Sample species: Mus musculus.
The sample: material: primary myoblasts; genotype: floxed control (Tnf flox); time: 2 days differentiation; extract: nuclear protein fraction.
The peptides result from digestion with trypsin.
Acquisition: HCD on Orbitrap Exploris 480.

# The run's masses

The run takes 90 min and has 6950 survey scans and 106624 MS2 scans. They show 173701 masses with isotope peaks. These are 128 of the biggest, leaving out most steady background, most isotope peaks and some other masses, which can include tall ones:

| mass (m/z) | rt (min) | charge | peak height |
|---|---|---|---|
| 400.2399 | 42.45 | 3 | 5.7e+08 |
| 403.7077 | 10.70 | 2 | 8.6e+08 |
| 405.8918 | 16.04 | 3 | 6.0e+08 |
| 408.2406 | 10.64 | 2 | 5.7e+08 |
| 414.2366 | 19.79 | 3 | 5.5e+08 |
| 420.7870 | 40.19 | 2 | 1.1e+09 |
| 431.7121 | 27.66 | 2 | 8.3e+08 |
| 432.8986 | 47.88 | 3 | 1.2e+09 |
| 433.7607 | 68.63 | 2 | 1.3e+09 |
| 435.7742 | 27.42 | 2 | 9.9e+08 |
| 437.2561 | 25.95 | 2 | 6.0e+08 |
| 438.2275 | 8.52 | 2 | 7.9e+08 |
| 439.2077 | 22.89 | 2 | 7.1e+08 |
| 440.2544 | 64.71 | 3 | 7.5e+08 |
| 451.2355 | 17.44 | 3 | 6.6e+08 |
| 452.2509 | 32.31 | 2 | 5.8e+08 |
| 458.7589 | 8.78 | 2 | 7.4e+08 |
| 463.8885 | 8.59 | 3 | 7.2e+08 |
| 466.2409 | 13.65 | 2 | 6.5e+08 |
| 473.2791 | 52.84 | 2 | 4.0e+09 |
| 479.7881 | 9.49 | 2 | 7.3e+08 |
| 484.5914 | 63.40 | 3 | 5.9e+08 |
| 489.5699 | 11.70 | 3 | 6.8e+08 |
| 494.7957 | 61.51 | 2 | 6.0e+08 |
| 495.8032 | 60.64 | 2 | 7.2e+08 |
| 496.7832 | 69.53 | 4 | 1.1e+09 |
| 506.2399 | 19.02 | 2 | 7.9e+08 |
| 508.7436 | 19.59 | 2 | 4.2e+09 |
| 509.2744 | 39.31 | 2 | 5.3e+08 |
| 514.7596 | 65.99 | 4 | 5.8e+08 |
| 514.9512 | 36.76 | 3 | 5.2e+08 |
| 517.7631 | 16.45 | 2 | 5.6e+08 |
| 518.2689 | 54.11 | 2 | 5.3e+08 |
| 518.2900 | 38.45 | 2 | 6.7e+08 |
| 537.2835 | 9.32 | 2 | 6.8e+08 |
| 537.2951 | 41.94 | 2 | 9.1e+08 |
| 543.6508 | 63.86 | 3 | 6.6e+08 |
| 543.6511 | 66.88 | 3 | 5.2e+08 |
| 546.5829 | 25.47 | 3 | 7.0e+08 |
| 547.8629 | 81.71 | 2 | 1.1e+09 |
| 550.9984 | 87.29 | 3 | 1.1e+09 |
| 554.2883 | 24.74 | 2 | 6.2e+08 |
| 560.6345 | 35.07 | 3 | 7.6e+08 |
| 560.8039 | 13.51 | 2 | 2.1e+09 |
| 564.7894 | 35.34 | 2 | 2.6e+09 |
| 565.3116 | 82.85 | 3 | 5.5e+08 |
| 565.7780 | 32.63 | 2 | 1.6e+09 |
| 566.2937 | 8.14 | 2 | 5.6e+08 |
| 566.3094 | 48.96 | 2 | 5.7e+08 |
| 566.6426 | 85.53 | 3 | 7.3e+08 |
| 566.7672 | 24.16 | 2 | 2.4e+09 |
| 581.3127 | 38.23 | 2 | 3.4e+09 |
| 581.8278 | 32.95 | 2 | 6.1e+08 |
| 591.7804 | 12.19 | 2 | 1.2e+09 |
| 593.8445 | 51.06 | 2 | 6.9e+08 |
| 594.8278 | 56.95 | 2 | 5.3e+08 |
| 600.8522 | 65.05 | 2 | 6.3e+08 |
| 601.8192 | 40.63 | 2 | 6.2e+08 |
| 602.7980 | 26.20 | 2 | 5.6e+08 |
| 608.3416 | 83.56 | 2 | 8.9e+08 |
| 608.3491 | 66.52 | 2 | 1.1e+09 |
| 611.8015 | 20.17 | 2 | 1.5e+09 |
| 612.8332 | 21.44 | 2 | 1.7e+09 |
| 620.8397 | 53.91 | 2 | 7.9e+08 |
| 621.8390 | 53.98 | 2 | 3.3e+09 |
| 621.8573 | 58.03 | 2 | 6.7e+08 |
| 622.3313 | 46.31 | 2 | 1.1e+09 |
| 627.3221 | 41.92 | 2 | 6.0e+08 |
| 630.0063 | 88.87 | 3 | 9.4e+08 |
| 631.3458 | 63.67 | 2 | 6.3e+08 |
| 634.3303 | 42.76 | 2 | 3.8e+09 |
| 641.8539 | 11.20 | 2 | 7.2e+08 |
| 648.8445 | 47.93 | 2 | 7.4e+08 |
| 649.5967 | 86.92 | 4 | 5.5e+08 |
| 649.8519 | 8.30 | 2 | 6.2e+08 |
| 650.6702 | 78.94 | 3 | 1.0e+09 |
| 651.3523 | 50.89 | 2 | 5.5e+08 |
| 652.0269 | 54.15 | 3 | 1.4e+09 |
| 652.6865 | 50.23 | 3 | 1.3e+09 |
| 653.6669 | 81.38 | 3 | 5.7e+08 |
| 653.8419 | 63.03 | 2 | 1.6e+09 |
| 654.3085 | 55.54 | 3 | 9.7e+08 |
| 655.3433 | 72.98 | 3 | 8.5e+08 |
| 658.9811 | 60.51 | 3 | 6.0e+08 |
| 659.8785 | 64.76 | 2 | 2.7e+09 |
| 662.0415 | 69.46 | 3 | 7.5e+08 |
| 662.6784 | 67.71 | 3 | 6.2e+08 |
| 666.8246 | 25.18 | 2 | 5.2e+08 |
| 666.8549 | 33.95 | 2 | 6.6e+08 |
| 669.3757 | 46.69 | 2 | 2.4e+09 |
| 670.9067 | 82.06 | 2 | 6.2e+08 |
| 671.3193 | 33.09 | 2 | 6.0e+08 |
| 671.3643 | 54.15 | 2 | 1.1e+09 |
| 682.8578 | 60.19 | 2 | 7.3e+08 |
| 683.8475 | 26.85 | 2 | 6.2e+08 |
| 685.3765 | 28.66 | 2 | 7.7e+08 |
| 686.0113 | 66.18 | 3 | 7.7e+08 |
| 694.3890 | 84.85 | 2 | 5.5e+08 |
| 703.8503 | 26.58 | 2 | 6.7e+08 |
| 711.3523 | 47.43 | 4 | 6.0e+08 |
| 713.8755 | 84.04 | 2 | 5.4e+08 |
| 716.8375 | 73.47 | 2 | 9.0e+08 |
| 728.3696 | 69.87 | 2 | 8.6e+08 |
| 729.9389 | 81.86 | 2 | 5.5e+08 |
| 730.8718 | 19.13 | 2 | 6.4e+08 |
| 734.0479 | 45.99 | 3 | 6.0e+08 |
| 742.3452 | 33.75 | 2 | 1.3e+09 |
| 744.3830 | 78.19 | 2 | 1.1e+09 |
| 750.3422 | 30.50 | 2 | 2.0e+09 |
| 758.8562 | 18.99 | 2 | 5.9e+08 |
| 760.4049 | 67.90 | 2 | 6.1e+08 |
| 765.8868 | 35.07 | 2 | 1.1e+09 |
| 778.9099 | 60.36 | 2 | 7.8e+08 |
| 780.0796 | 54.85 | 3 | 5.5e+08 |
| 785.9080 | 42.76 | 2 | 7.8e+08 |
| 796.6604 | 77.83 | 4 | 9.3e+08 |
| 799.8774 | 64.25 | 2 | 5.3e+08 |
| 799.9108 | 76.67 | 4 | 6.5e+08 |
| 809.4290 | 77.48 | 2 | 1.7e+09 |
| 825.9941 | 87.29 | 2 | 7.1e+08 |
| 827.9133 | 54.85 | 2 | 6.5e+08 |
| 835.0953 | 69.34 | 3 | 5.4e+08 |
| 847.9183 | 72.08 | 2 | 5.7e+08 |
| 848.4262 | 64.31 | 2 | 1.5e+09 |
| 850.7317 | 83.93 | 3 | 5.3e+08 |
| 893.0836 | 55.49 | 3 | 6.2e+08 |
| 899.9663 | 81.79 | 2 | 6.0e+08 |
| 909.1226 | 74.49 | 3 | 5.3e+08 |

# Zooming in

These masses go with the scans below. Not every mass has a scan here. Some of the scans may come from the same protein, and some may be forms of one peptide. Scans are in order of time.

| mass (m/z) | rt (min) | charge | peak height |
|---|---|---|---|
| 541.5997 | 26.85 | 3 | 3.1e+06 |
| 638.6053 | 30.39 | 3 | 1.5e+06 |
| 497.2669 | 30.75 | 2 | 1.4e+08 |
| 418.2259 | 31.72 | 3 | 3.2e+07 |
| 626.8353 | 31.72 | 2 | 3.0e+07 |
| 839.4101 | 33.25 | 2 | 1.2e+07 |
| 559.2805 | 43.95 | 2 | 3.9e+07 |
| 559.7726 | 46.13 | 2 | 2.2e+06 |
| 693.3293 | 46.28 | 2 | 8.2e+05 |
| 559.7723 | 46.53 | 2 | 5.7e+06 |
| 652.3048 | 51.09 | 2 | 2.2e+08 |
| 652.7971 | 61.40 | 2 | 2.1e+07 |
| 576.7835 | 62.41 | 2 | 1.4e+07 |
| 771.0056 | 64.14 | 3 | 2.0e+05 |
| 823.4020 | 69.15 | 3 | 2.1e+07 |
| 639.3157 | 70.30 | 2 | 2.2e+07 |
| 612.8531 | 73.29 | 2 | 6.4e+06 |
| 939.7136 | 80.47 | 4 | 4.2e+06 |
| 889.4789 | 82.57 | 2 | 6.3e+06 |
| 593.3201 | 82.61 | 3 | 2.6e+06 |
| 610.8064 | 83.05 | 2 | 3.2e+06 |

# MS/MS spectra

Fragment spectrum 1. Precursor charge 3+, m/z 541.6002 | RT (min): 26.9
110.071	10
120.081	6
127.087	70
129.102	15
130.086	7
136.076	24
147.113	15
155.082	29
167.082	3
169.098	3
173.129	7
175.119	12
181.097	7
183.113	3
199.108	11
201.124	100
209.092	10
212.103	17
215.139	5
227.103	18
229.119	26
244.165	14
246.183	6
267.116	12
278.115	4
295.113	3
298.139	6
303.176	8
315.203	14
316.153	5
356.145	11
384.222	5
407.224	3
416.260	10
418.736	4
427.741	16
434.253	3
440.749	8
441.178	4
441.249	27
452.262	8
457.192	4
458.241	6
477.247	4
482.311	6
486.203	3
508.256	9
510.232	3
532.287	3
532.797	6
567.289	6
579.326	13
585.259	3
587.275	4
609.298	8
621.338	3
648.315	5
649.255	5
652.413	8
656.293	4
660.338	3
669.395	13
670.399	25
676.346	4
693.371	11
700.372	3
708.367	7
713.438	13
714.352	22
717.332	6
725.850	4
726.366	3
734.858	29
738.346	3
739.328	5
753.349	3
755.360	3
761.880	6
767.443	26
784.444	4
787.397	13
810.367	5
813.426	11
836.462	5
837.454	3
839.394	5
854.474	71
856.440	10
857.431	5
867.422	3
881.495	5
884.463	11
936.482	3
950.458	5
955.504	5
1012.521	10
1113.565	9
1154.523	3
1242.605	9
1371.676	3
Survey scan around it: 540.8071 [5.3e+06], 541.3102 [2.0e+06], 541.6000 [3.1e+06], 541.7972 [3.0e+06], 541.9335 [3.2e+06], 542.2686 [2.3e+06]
Proposed sequence: GPPEETGAAVFDHPAK
Est. probability: 99%
From: Cyclin-T1 (Ccnt1, Q9QWV9)
Fragment ions: 201.124: y2-NH3, 127.087: a2, 734.858: y14++, 155.082: b2, 714.352: y6, 147.113: y1, 129.102: y1-H2O, 315.203: y3, 813.426: y7, 356.145: internal PEE, 884.463: y8, 1012.521: y10, 110.071: Imm-H, 1113.565: y11, 1242.605: y12, 452.262: y4, 130.086: y1-NH3, 120.081: Imm-F, 567.289: y5, 810.367: b9, 739.328: b8, 955.504: y9, 457.192: internal PEET, 725.850: y14-H2O++, 434.253: y4-H2O

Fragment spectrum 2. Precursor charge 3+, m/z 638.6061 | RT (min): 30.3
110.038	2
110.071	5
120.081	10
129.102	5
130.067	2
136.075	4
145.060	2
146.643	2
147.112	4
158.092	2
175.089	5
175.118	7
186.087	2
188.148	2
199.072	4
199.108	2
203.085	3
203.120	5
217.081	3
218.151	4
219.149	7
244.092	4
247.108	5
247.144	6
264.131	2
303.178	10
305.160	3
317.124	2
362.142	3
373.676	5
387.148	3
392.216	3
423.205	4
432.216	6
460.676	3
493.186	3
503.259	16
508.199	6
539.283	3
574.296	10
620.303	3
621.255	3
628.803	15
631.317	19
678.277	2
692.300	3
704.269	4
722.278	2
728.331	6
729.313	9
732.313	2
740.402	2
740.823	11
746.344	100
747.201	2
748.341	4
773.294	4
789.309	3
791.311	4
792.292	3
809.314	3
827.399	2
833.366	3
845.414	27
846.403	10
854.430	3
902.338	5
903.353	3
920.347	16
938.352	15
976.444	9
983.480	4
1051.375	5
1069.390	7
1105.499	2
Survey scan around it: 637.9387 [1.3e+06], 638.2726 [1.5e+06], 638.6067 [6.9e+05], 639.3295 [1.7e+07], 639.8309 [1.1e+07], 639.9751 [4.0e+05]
Proposed sequence: MAGTMETSEMVN(deam)GAAEQR
Est. probability: 99%
From: Spectrin beta chain, non-erythrocytic 1 (Sptbn1, Q62261)
Fragment ions: 746.344: y7, 845.414: y8, 631.317: y6, 503.259: y4, 920.347: b9-H2O, 938.352: b9, 303.178: y2, 574.296: y5, 729.313: y7-NH3, 976.444: y9, 1069.390: b10, 175.118: y1, 432.216: y3, 728.331: y7-H2O, 1051.375: b10-H2O, 175.089: a2, 373.676: y7++, 423.205: y8++, 791.311: b8-H2O, 704.269: b7-H2O, 199.072: internal SE-H2O, 244.092: internal N(deam)GA, 217.081: internal SE, 203.085: b2, 809.314: b8, 827.399: y8-H2O, 722.278: b7, 158.092: y1-NH3, 1105.499: y10

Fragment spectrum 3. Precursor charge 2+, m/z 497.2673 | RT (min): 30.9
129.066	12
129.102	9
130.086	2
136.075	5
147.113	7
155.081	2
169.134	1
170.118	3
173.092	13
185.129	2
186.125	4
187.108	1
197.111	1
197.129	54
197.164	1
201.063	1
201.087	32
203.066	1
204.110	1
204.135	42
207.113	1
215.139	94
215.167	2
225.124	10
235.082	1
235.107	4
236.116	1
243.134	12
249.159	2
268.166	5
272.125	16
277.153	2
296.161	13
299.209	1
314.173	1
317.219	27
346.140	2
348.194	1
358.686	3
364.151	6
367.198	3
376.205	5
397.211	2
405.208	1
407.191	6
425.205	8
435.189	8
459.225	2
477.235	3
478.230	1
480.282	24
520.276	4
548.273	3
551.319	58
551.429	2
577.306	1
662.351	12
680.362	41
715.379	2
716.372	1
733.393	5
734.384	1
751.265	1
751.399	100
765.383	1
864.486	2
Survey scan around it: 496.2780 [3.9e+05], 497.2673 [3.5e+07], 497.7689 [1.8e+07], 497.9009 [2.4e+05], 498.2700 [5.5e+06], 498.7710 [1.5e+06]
Proposed sequence: EIAEAYLGK
Est. probability: 99%
From: Heat shock cognate 71 kDa protein (Hspa8, P63017)
Fragment ions: 751.399: y7, 215.139: a2, 551.319: y5, 204.135: y2, 680.362: y6, 201.087: internal AE, 317.219: y3, 480.282: y4, 272.125: internal AEA, 173.092: internal AE-CO, 296.161: b3-H2O, 662.351: y6-H2O, 243.134: b2, 225.124: b2-H2O, 129.102: y1-H2O, 425.205: b4-H2O, 435.189: internal AEAY, 147.113: y1, 364.151: internal EAY, 733.393: y7-H2O, 136.075: Imm-Y, 376.205: y7++, 235.107: internal AY, 186.125: y2-H2O, 367.198: y7-H2O++, 477.235: internal EAYL, 864.486: y8, 346.140: internal EAY-H2O, 185.129: internal IA, 277.153: internal YL, 130.086: y1-NH3, 249.159: internal YL-CO, 187.108: y2-NH3, 314.173: b3, 207.113: internal AY-CO, 348.194: internal AYL, 299.209: y3-H2O

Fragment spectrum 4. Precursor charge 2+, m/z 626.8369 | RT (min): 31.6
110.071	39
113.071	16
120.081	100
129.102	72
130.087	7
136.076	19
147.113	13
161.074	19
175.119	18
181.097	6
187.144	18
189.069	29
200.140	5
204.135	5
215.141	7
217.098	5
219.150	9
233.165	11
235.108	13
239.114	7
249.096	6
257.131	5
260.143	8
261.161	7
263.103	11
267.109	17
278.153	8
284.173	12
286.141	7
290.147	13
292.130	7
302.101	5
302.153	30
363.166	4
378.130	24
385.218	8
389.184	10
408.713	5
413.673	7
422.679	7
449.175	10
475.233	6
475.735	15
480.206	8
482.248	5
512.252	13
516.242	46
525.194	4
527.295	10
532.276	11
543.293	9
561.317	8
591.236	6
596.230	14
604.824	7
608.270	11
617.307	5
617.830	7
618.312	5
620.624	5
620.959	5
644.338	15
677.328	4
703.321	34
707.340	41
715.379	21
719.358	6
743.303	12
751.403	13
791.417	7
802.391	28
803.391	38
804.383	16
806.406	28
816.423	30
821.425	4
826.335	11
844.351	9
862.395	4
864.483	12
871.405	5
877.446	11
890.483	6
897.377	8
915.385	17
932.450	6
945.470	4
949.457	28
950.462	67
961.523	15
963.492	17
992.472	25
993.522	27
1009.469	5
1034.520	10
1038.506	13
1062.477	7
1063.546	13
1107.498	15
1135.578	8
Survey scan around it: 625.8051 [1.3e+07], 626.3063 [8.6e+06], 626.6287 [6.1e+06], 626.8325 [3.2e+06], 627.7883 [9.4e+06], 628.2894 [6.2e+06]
Compared with scan 3, this peptide measures about 259.14 Da heavier. The peaks in common include that scan's y1, y2, y7 and y8.
Proposed sequence: MKEIAEAYLGK
Est. probability: 90%
From: Heat shock cognate 71 kDa protein (Hspa8, P63017)
Fragment ions: 129.102: y1-H2O, 993.522: y9, 136.076: Imm-Y, 147.113: y1, 751.403: y7, 864.483: y8, 389.184: b3, 260.143: b2, 561.317: y10++, 278.153: b5-H2O++, 130.087: y1-NH3, 617.830: precursor-H2O++, 204.135: y2, 618.312: precursor-NH3++
Looks chimeric with: HEEEAFTAFTAKPEDR, charge 3, m/z 626.63; its peaks: 175.119: y1, 267.109: b2, 290.147: y2, 516.242: y4, 525.194: b4, 596.230: b5, 644.338: y5, 715.379: y6, 743.303: b6, 816.423: y7, 844.351: b7, 915.385: b8, 963.492: y8, 1135.578: y10

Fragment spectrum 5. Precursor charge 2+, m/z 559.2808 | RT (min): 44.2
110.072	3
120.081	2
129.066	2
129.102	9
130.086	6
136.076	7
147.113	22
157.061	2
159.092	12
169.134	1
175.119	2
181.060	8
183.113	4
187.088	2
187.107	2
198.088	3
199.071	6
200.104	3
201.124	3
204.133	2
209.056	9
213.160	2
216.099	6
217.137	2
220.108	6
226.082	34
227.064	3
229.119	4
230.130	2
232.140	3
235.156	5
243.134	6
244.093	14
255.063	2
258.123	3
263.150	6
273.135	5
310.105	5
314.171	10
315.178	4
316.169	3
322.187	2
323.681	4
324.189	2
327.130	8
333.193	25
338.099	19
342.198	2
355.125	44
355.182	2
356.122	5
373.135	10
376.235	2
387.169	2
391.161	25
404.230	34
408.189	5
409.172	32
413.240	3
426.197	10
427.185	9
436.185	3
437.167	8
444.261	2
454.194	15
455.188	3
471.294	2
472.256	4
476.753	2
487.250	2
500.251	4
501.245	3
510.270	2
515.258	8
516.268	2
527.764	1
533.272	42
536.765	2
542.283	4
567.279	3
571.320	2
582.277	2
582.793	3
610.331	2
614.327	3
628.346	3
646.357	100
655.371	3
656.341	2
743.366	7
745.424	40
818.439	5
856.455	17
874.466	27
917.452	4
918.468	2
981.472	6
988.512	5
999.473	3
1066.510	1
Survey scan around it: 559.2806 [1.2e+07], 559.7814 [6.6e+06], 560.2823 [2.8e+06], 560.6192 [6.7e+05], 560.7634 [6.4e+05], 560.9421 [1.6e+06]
Proposed sequence: ENEVLEAWK
Est. probability: 99%
From: Spectrin beta chain, non-erythrocytic 1 (Sptbn1, Q62261)
Fragment ions: 646.357: y5, 355.125: b3-H2O, 533.272: y4, 745.424: y6, 226.082: b2-H2O, 404.230: y3, 874.466: y7, 333.193: y2, 147.113: y1, 856.455: y7-H2O, 454.194: b4-H2O, 244.093: b2, 159.092: Imm-W, 373.135: b3, 314.171: internal LEA, 129.102: y1-H2O, 515.258: y4-H2O, 243.134: internal LE, 130.086: y1-NH3, 216.099: a2, 988.512: y8, 229.119: internal EV, 500.251: internal LEAW, 323.681: y5++, 413.240: internal VLEA, 628.346: y5-H2O, 316.169: y2-NH3, 201.124: internal EV-CO, 227.064: b2-NH3, 567.279: b5-H2O, 258.123: internal AW, 213.160: internal VL, 230.130: internal AW-CO, 387.169: internal EAW

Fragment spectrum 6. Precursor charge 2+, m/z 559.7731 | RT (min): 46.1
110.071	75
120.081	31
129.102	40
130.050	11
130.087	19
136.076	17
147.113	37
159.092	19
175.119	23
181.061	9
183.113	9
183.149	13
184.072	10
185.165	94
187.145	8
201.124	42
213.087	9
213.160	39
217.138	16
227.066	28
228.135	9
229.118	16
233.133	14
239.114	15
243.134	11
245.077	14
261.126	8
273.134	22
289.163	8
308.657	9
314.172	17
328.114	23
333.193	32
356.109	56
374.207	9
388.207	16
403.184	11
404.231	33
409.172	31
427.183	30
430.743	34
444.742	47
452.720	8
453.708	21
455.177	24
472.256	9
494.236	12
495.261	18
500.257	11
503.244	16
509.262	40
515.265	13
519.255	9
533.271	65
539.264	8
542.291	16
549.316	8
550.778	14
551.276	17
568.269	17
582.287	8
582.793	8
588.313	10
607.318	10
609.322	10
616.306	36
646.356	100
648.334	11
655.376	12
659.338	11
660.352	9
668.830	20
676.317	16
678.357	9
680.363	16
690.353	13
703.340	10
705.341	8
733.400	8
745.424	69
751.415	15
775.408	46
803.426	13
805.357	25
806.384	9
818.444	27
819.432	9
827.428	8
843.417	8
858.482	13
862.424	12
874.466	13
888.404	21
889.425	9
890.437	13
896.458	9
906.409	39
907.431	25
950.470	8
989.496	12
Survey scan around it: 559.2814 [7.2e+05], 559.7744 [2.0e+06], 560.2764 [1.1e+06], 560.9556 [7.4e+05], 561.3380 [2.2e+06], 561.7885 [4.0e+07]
Against scan 5, the neutral mass is about 0.98 Da heavier. Shared peaks include scan 5's y1, y2, y3, y4, y5, y6 and y7. Moved by the same mass: that scan's b2 to 245.077, y8 to 989.496.
Proposed sequence: EN(deam)EVLEAWK
Est. probability: 99%
From: Spectrin beta chain, non-erythrocytic 1 (Sptbn1, Q62261)
Fragment ions: 646.356: y5, 745.424: y6, 533.271: y4, 356.109: b3-H2O, 129.102: y1-H2O, 147.113: y1, 404.231: y3, 333.193: y2, 227.066: b2-H2O, 455.177: b4-H2O, 130.087: y1-NH3, 159.092: Imm-W, 314.172: internal LEA, 245.077: b2, 874.466: y7, 515.265: y4-H2O, 989.496: y8

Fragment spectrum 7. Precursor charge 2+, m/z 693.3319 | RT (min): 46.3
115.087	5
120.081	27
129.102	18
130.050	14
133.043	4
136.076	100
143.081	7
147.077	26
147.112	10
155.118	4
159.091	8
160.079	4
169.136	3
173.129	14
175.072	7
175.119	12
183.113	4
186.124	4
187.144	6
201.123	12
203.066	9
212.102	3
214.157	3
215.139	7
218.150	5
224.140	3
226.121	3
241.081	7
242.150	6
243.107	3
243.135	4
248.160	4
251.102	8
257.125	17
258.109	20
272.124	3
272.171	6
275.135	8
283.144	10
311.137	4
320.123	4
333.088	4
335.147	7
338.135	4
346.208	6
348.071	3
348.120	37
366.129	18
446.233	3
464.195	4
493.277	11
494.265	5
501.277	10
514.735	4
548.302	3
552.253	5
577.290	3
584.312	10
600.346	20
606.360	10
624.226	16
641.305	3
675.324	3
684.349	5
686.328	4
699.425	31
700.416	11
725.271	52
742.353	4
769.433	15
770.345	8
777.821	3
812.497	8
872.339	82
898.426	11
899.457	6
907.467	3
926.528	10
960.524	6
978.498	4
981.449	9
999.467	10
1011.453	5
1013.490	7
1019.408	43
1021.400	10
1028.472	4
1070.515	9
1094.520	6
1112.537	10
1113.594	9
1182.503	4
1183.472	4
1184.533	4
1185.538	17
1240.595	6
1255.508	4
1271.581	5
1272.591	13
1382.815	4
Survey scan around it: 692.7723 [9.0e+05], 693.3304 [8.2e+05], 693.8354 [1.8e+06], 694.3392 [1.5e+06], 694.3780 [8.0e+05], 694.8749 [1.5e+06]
Proposed sequence: LSDGN(deam)EYLFQAK
Est. probability: 80%
From: Spectrin beta chain, non-erythrocytic 1 (Sptbn1, Q62261), if the peptide is right
Fragment ions: 136.076: Imm-Y, 120.081: Imm-F, 129.102: y1-H2O, 1185.538: y10, 769.433: y6, 173.129: a2, 201.123: b2, 493.277: y4, 147.112: y1, 606.360: y5, 1070.515: y9, 1013.490: y8, 346.208: y3, 218.150: y2, 183.113: b2-H2O

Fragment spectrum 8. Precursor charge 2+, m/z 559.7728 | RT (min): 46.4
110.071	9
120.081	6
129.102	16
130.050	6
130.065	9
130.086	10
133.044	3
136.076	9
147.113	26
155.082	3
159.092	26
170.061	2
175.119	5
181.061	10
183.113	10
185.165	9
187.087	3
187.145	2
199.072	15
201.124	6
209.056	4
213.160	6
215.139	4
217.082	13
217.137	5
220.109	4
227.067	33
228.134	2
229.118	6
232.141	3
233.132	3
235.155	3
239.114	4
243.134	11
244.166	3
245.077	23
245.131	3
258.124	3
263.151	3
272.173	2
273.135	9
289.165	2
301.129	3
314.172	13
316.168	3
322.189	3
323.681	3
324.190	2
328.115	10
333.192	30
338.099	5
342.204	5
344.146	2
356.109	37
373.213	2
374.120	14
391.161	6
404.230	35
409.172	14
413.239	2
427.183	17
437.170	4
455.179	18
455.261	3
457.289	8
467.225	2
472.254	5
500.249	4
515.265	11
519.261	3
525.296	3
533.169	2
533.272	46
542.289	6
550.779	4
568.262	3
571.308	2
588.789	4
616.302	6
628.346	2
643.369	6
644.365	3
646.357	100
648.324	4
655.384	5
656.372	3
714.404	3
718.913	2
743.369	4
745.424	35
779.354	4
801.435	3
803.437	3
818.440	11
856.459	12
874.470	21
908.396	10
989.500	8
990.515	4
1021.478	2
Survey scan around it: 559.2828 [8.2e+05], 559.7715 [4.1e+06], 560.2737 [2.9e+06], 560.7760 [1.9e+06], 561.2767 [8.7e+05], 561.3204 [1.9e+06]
The same precursor as scan 6 and at about the same time. The peaks in common include scan 6's y1, y2, y3, y4, y5, y6, y7 and y8.
Proposed sequence: EN(deam)EVLEAWK
Est. probability: 99%
From: Spectrin beta chain, non-erythrocytic 1 (Sptbn1, Q62261)
Fragment ions: 646.357: y5, 533.272: y4, 356.109: b3-H2O, 404.230: y3, 745.424: y6, 227.067: b2-H2O, 333.192: y2, 147.113: y1, 159.092: Imm-W, 245.077: b2, 874.470: y7, 455.179: b4-H2O, 129.102: y1-H2O, 374.120: b3, 314.172: internal LEA, 217.082: a2, 856.459: y7-H2O, 515.265: y4-H2O, 243.134: internal LE, 130.086: y1-NH3, 185.165: internal VL-CO, 989.500: y8, 229.118: internal EV, 213.160: internal VL, 201.124: internal EV-CO, 342.204: internal EVL, 500.249: internal LEAW, 215.139: internal LE-CO, 258.124: internal AW, 316.168: y2-NH3, 568.262: b5-H2O, 323.681: y5++, 324.190: internal EVL-H2O, 413.239: internal VLEA, 373.213: y6++, 628.346: y5-H2O, 344.146: internal N(deam)EV

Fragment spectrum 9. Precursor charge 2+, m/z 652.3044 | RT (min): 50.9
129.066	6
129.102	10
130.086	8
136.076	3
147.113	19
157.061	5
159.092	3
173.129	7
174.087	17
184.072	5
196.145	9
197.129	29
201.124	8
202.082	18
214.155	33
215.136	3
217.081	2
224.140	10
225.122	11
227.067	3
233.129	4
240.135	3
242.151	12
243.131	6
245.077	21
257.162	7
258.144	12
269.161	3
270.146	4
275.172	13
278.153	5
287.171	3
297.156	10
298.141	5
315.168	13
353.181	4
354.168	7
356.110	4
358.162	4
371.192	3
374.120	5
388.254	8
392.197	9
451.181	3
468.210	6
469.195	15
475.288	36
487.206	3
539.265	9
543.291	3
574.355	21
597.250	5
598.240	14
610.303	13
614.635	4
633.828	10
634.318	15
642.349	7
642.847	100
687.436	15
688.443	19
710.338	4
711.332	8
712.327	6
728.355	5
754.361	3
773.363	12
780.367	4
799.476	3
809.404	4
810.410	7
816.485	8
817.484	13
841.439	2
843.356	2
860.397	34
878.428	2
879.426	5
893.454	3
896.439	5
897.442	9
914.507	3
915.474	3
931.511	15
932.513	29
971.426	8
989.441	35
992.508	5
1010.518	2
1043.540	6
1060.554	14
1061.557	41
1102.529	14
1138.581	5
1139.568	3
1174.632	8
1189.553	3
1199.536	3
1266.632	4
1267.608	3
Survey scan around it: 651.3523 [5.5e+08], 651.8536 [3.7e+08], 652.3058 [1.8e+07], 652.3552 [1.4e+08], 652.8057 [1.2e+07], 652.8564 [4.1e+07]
Proposed sequence: NSLESYAFNMK
Est. probability: 99%
From: Heat shock cognate 71 kDa protein (Hspa8, P63017)
Fragment ions: 989.441: y8, 860.397: y7, 147.113: y1, 202.082: b2, 174.087: a2, 1102.529: y9, 315.168: b3, 610.303: y5, 773.363: y6, 129.102: y1-H2O, 297.156: b3-H2O, 539.265: y4, 392.197: y3, 971.426: y8-H2O, 130.086: y1-NH3, 278.153: y2, 298.141: b3-NH3, 184.072: b2-H2O, 1189.553: y10, 287.171: a3, 451.181: internal ESYA, 136.076: Imm-Y
Looks chimeric with: QLEDELVSLQK, charge 2, m/z 651.35; its peaks: 242.151: b2, 275.172: y2, 371.192: b3, 388.254: y3, 475.288: y4, 574.355: y5, 687.436: y6, 816.485: y7, 931.511: y8, 1060.554: y9

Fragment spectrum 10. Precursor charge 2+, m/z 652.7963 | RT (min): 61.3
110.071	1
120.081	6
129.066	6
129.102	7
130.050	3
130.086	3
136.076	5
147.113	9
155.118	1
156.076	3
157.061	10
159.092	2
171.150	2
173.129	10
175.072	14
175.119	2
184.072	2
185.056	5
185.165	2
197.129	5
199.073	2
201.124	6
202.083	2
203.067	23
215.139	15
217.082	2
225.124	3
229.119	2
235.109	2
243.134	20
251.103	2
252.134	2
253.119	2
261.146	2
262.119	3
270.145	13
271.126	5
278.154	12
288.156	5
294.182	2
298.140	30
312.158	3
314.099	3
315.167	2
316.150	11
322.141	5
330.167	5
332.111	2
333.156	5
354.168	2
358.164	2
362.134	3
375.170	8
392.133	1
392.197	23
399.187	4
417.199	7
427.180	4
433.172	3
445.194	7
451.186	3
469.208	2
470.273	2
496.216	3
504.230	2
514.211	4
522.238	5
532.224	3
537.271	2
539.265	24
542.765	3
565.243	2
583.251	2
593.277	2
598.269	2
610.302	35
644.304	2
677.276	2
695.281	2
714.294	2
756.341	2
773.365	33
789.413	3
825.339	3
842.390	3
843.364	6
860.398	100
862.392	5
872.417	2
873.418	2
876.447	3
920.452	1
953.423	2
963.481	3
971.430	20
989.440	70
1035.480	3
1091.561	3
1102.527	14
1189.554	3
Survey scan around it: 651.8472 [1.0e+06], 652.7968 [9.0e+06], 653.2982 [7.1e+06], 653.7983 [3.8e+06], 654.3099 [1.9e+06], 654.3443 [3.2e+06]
Against scan 9, the neutral mass is about 0.98 Da heavier. The peaks in common include scan 9's y3, y4, y5, y6, y7, y8, y9 and y10. Moved by the same mass: that scan's b2 to 203.067, b3 to 316.150.
Proposed sequence: N(deam)SLESYAFNMK
Est. probability: 99%
From: Heat shock cognate 71 kDa protein (Hspa8, P63017)
Fragment ions: 860.398: y7, 989.440: y8, 610.302: y5, 773.365: y6, 298.140: b3-H2O, 539.265: y4, 203.067: b2, 392.197: y3, 243.134: internal LE, 971.430: y8-H2O, 215.139: internal LE-CO, 175.072: a2, 1102.527: y9, 278.154: y2, 316.150: b3, 173.129: internal SL-CO, 147.113: y1, 375.170: y3-NH3, 129.102: y1-H2O, 445.194: b4, 417.199: a4, 201.124: internal SL, 120.081: Imm-F, 843.364: y7-NH3, 322.141: internal SYA, 185.056: b2-H2O, 136.076: Imm-Y, 522.238: y4-NH3, 330.167: internal SLE, 288.156: a3, 333.156: internal AFN, 427.180: b4-H2O, 514.211: b5-H2O, 130.086: y1-NH3, 262.119: internal FN, 312.158: internal SLE-H2O, 532.224: b5, 496.216: internal YAFN, 1189.554: y10, 842.390: y7-H2O, 542.765: y9-H2O++, 225.124: internal LE-H2O, 451.186: internal ESYA, 677.276: b6-H2O, 251.103: internal SY, 217.082: internal ES, 593.277: y5-NH3, 235.109: internal YA, 469.208: internal SYAF, 199.073: internal ES-H2O, 504.230: a5, 756.341: y6-NH3

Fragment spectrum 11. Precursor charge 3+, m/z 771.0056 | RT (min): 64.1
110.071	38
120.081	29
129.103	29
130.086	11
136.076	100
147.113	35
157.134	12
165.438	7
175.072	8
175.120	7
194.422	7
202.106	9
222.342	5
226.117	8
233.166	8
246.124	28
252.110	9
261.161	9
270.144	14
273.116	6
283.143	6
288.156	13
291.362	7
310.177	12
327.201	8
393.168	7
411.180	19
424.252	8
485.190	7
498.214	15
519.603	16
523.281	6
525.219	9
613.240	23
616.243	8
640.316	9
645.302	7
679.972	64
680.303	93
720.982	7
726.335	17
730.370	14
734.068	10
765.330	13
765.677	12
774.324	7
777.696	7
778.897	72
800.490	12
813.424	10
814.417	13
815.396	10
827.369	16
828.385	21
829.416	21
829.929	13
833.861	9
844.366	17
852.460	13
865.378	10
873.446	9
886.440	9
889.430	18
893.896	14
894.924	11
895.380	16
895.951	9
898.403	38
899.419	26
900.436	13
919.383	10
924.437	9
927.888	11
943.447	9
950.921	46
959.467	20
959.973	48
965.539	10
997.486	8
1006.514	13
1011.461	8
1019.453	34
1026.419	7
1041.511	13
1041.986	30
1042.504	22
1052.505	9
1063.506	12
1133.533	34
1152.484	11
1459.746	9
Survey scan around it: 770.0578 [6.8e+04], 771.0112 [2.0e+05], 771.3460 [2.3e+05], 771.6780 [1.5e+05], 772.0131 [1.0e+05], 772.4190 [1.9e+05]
Proposed sequence: SWHNVYC(cam)VINNQEMGFYK plus a sodium ion in place of a proton (+21.982 Da), site not determined
Est. probability: 90%
From: Spectrin beta chain, non-erythrocytic 1 (Sptbn1, Q62261)
Fragment ions: 136.076: Imm-Y, 680.303: y16+++ M+1, 679.972: y16+++, 950.921: y15++, 110.071: Imm-H, 147.113: y1, 1019.453: y16++, 120.081: Imm-F, 129.103: y1-H2O, 246.124: a2, 411.180: b3, 844.366: y13++, 893.896: y14++, 765.330: precursor-NH3+++, 310.177: y2, 1152.484: y9, 927.888: b15++, 130.086: y1-NH3, 919.383: b15-NH3++, 525.219: b4, 833.861: b13++, 327.201: internal VIN, 645.302: y5, 393.168: b3-H2O

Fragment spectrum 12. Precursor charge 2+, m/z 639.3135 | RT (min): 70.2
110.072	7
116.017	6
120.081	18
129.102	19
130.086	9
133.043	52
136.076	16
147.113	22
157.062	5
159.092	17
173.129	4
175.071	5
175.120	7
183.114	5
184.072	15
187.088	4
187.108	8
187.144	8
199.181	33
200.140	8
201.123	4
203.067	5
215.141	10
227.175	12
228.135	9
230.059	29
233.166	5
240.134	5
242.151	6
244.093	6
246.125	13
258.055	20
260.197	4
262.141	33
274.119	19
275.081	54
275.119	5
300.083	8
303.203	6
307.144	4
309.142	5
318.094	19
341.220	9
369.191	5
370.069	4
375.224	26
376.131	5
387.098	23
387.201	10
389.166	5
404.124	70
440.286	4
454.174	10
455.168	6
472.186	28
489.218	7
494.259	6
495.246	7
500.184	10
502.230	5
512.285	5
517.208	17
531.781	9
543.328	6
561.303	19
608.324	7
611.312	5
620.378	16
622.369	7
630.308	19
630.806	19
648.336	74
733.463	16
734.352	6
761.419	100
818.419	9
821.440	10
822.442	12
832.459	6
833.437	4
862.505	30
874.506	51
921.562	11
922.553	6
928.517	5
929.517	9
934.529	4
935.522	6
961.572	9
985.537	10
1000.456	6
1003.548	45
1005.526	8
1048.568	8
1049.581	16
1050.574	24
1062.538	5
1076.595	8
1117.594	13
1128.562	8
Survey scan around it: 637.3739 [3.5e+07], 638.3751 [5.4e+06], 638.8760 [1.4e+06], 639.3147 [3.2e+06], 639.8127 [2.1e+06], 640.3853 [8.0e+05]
Proposed sequence: C(cam)NEIISWLDK
Est. probability: 99%
From: Heat shock cognate 71 kDa protein (Hspa8, P63017)
Fragment ions: 761.419: y6, 648.336: y5, 404.124: b3, 275.081: b2, 133.043: a1, 874.506: y7, 1003.548: y8, 199.181: internal II-CO, 262.141: y2, 375.224: y3, 387.098: b3-NH3, 147.113: y1, 258.055: b2-NH3, 630.806: precursor-NH3++, 561.303: y4, 274.119: internal SW, 129.102: y1-H2O, 630.308: precursor-H2O++, 517.208: b4, 159.092: Imm-W, 246.125: internal SW-CO, 1117.594: y9, 227.175: internal II, 500.184: b4-NH3, 985.537: y8-H2O, 387.201: internal ISW, 130.086: y1-NH3, 244.093: internal NE, 502.230: internal SWLD, 376.131: a3, 369.191: internal ISW-H2O, 183.114: internal IS-H2O, 173.129: internal IS-CO, 201.123: internal IS

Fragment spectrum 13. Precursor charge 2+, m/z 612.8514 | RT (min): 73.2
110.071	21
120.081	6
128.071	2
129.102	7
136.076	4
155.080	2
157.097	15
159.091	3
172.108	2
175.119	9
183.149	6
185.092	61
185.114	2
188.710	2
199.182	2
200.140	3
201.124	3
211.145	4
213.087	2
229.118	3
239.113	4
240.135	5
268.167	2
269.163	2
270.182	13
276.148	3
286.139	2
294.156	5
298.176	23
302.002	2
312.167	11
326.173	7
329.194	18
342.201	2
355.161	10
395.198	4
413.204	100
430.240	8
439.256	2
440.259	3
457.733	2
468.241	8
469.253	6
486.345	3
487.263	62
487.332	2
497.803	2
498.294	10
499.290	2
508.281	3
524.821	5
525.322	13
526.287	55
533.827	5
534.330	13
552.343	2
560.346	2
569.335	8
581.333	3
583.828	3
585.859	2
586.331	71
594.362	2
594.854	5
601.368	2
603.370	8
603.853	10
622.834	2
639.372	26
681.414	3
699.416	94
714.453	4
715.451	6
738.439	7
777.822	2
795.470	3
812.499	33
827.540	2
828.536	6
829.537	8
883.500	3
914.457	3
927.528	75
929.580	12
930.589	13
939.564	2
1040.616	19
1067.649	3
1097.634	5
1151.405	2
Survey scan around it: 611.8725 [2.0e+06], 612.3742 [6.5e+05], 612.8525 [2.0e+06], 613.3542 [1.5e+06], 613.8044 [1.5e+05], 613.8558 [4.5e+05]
Proposed sequence: (+26)-GTLDPVEKALR
Est. probability: 60%
From: Heat shock cognate 71 kDa protein (Hspa8, P63017), if the peptide is right
Fragment ions: 413.204: b4, 927.528: y8, 185.092: b2, 812.499: y7, 298.176: b3, 1040.616: y9, 157.097: a2, 270.182: a3, 603.853: precursor-H2O++, 175.119: y1, 326.173: internal LDP, 469.253: b9++, 715.451: y6, 395.198: b4-H2O, 795.470: y7-NH3, 487.332: y4

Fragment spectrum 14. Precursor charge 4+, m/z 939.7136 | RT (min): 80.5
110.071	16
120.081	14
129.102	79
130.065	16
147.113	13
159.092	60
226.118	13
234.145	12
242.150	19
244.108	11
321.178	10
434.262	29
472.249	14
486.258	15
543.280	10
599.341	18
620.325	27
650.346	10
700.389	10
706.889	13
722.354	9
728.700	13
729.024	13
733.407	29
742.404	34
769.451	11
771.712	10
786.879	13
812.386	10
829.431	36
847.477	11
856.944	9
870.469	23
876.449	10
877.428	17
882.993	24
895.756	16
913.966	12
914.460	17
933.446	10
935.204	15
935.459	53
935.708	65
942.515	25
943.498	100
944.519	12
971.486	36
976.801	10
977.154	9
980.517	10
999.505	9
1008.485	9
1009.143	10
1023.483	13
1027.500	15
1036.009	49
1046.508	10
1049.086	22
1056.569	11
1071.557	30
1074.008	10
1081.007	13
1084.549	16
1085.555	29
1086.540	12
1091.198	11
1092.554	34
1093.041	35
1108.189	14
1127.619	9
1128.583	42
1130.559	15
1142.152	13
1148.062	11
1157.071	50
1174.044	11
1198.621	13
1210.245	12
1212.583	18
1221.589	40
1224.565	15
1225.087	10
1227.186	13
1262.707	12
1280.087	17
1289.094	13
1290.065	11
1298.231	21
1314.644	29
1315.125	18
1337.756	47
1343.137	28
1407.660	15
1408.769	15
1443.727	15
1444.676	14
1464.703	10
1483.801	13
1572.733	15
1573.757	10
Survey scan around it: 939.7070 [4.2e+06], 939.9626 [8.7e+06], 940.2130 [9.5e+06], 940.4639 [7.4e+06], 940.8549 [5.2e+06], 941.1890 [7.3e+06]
Proposed sequence: KIEDLTELEGWEELEDNEKEQISQHIADLSSK
Est. probability: 99%
From: DNA ligase 3 (Lig3, P97386)
Fragment ions: 129.102: y1-H2O, 935.708: precursor-NH3++++ M+1, 159.092: Imm-W, 935.459: precursor-NH3++++, 1157.071: y20++, 1036.009: y18++, 1128.583: b10, 1221.589: y21++, 829.431: b7, 971.486: y17++, 1092.554: y19++, 1071.557: b9, 1085.555: y10, 733.407: y7, 1314.644: b11, 434.262: y4, 1343.137: y23++, 620.325: y6, 942.515: b8, 870.469: y8, 242.150: internal QI, 599.341: b5, 1212.583: y21-H2O++, 914.460: y16++ M+1, 110.071: Imm-H, 895.756: y23+++, 1407.660: y24++, 1027.500: y18-NH3++, 486.258: b4, 935.204: precursor-H2O++++, 1572.733: b13, 1108.189: b28+++, 786.879: b13++, 147.113: y1, 728.700: y19+++, 234.145: y2, 913.966: y16++, 1148.062: y20-H2O++, 244.108: internal GW, 700.389: b6, 321.178: y3, 543.280: y10++, 771.712: y20+++, 980.517: y9-H2O, 1008.485: b25+++, 856.944: y15++, 722.354: b12++

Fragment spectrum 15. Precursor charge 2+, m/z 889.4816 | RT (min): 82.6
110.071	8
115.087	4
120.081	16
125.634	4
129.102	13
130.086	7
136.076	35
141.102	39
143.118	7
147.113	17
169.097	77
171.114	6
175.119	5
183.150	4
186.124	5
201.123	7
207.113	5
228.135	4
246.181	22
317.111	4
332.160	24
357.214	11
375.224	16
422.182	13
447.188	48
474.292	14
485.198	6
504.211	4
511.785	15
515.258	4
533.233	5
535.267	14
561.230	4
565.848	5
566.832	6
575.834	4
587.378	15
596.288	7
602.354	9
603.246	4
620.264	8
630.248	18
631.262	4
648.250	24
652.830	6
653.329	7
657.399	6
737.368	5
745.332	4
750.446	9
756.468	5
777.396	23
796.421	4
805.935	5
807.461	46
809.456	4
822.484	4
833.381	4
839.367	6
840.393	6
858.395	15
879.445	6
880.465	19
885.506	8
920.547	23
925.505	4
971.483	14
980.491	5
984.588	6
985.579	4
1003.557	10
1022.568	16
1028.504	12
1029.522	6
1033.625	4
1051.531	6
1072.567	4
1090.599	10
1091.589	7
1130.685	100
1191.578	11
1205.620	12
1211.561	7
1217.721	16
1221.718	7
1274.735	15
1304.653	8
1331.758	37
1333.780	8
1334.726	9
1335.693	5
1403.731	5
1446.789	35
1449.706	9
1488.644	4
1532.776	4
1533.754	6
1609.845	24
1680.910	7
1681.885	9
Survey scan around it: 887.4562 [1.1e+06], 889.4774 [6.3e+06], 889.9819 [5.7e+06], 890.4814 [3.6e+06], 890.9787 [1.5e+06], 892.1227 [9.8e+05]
Proposed sequence: PAYDGGSPIIGYLVEVK
Est. probability: 90%
Fragment ions: 1130.685: y10, 169.097: b2, 447.188: b4, 807.461: y7, 141.102: a2, 1331.758: y13, 136.076: Imm-Y, 1446.789: y14, 332.160: b3, 1609.845: y15, 920.547: y8, 246.181: y2, 880.465: precursor-H2O++, 630.248: b7-H2O, 147.113: y1, 375.224: y3, 1217.721: y11, 1274.735: y12, 587.378: y5, 858.395: b9, 474.292: y4, 971.483: b10, 129.102: y1-H2O, 1028.504: b11, 1191.578: b12, 357.214: y3-H2O, 750.446: y6, 1304.653: b13, 130.086: y1-NH3, 840.393: b9-H2O, 657.399: internal PIIGYL, 1403.731: b14, 565.848: y10++, 533.233: a6, 1033.625: y9, 1532.776: b15, 504.211: b5, 317.111: internal DGGS, 561.230: b6, 796.421: y15-H2O++
Looks chimeric with: GLGTDEDSLIEIIC(cam)SR, charge 2, m/z 889.44; its peaks: 171.114: b2, 175.119: y1, 228.135: b3, 422.182: y3, 535.267: y4, 777.396: y6, 1003.557: y8, 1090.599: y9, 1205.620: y10

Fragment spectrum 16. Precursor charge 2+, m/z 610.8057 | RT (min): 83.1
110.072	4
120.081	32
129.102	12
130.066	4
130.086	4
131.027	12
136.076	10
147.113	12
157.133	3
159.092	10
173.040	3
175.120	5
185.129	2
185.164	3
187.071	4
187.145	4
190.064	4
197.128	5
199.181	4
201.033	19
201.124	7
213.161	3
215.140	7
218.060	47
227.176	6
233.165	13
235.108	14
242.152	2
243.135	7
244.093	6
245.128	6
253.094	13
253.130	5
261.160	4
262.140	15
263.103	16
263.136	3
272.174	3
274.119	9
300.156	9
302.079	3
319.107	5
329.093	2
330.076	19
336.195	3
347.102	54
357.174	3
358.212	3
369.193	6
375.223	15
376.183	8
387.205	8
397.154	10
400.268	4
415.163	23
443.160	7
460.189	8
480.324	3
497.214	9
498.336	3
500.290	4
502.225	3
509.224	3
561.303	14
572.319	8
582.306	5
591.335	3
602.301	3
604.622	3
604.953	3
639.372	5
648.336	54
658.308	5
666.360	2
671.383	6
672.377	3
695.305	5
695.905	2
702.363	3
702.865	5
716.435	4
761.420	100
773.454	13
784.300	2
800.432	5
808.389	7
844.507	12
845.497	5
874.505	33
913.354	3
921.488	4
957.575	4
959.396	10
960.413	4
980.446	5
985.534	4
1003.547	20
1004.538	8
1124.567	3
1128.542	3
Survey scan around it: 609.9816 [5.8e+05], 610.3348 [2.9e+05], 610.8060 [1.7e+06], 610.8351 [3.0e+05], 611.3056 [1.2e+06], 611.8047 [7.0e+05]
Relative to scan 12, the neutral mass is about 57.02 Da lighter. Recurring here: that scan's y1, y2, y3, y4, y5, y6, y7 and y8. Shifted by that mass: scan 12's b2 to 218.060, b3 to 347.102, b4 to 460.189.
Proposed sequence: CNEIISWLDK
Est. probability: 99%
From: Heat shock cognate 71 kDa protein (Hspa8, P63017)
Fragment ions: 761.420: y6, 648.336: y5, 347.102: b3, 218.060: b2, 874.505: y7, 1003.547: y8, 201.033: b2-NH3, 330.076: b3-NH3, 375.223: y3, 262.140: y2, 561.303: y4, 129.102: y1-H2O, 147.113: y1, 159.092: Imm-W, 274.119: internal SW, 460.189: b4, 387.205: internal ISW, 243.135: internal EI, 201.124: internal IS, 215.140: internal EI-CO, 443.160: b4-NH3, 244.093: internal NE, 227.176: internal II, 369.193: internal ISW-H2O, 319.107: a3, 199.181: internal II-CO, 130.086: y1-NH3, 500.290: internal IISW, 190.064: a2, 985.534: y8-H2O, 329.093: b3-H2O

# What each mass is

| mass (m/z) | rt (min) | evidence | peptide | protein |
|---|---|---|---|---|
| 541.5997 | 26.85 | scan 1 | GPPEETGAAVFDHPAK | Ccnt1 |
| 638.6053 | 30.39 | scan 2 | MAGTMETSEMVN(deam)GAAEQR | Sptbn1 |
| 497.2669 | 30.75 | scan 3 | EIAEAYLGK | Hspa8 |
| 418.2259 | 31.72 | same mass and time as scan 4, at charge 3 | MKEIAEAYLGK | Hspa8 |
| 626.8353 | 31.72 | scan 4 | MKEIAEAYLGK | Hspa8 |
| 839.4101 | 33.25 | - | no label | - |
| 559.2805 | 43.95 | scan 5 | ENEVLEAWK | Sptbn1 |
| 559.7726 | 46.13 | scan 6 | EN(deam)EVLEAWK | Sptbn1 |
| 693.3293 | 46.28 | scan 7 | LSDGN(deam)EYLFQAK (uncertain) | Sptbn1, if the peptide is right |
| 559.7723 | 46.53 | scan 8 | EN(deam)EVLEAWK | Sptbn1 |
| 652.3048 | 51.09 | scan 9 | NSLESYAFNMK | Hspa8 |
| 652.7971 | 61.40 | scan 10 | N(deam)SLESYAFNMK | Hspa8 |
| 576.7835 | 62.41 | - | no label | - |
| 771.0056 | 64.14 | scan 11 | SWHNVYC(cam)VINNQEMGFYK plus a sodium ion in place of a proton (+21.982 Da), site not determined | Sptbn1 |
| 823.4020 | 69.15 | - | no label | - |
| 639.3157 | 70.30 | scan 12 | C(cam)NEIISWLDK | Hspa8 |
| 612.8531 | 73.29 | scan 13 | (+26)-GTLDPVEKALR (uncertain) | Hspa8, if the peptide is right |
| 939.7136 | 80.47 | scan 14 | KIEDLTELEGWEELEDNEKEQISQHIADLSSK | Lig3 |
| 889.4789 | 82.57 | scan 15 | PAYDGGSPIIGYLVEVK | - |
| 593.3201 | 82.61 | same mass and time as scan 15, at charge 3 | PAYDGGSPIIGYLVEVK | - |
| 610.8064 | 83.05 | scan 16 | CNEIISWLDK | Hspa8 |

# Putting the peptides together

- Scans 2, 5, 6, 8 and 11: 3 peptides of Spectrin beta chain, non-erythrocytic 1 (Sptbn1, Q62261). These scans cover residues 1886-1894, 2140-2157 and 2220-2237 of its 2363 residues. Scan 7 may belong here too.
- Scans 3, 4, 9, 10, 12 and 16: 4 peptides of Heat shock cognate 71 kDa protein (Hspa8, P63017). These scans cover residues 127-137, 540-550 and 574-583 of its 646 residues. Scan 13 may belong here too.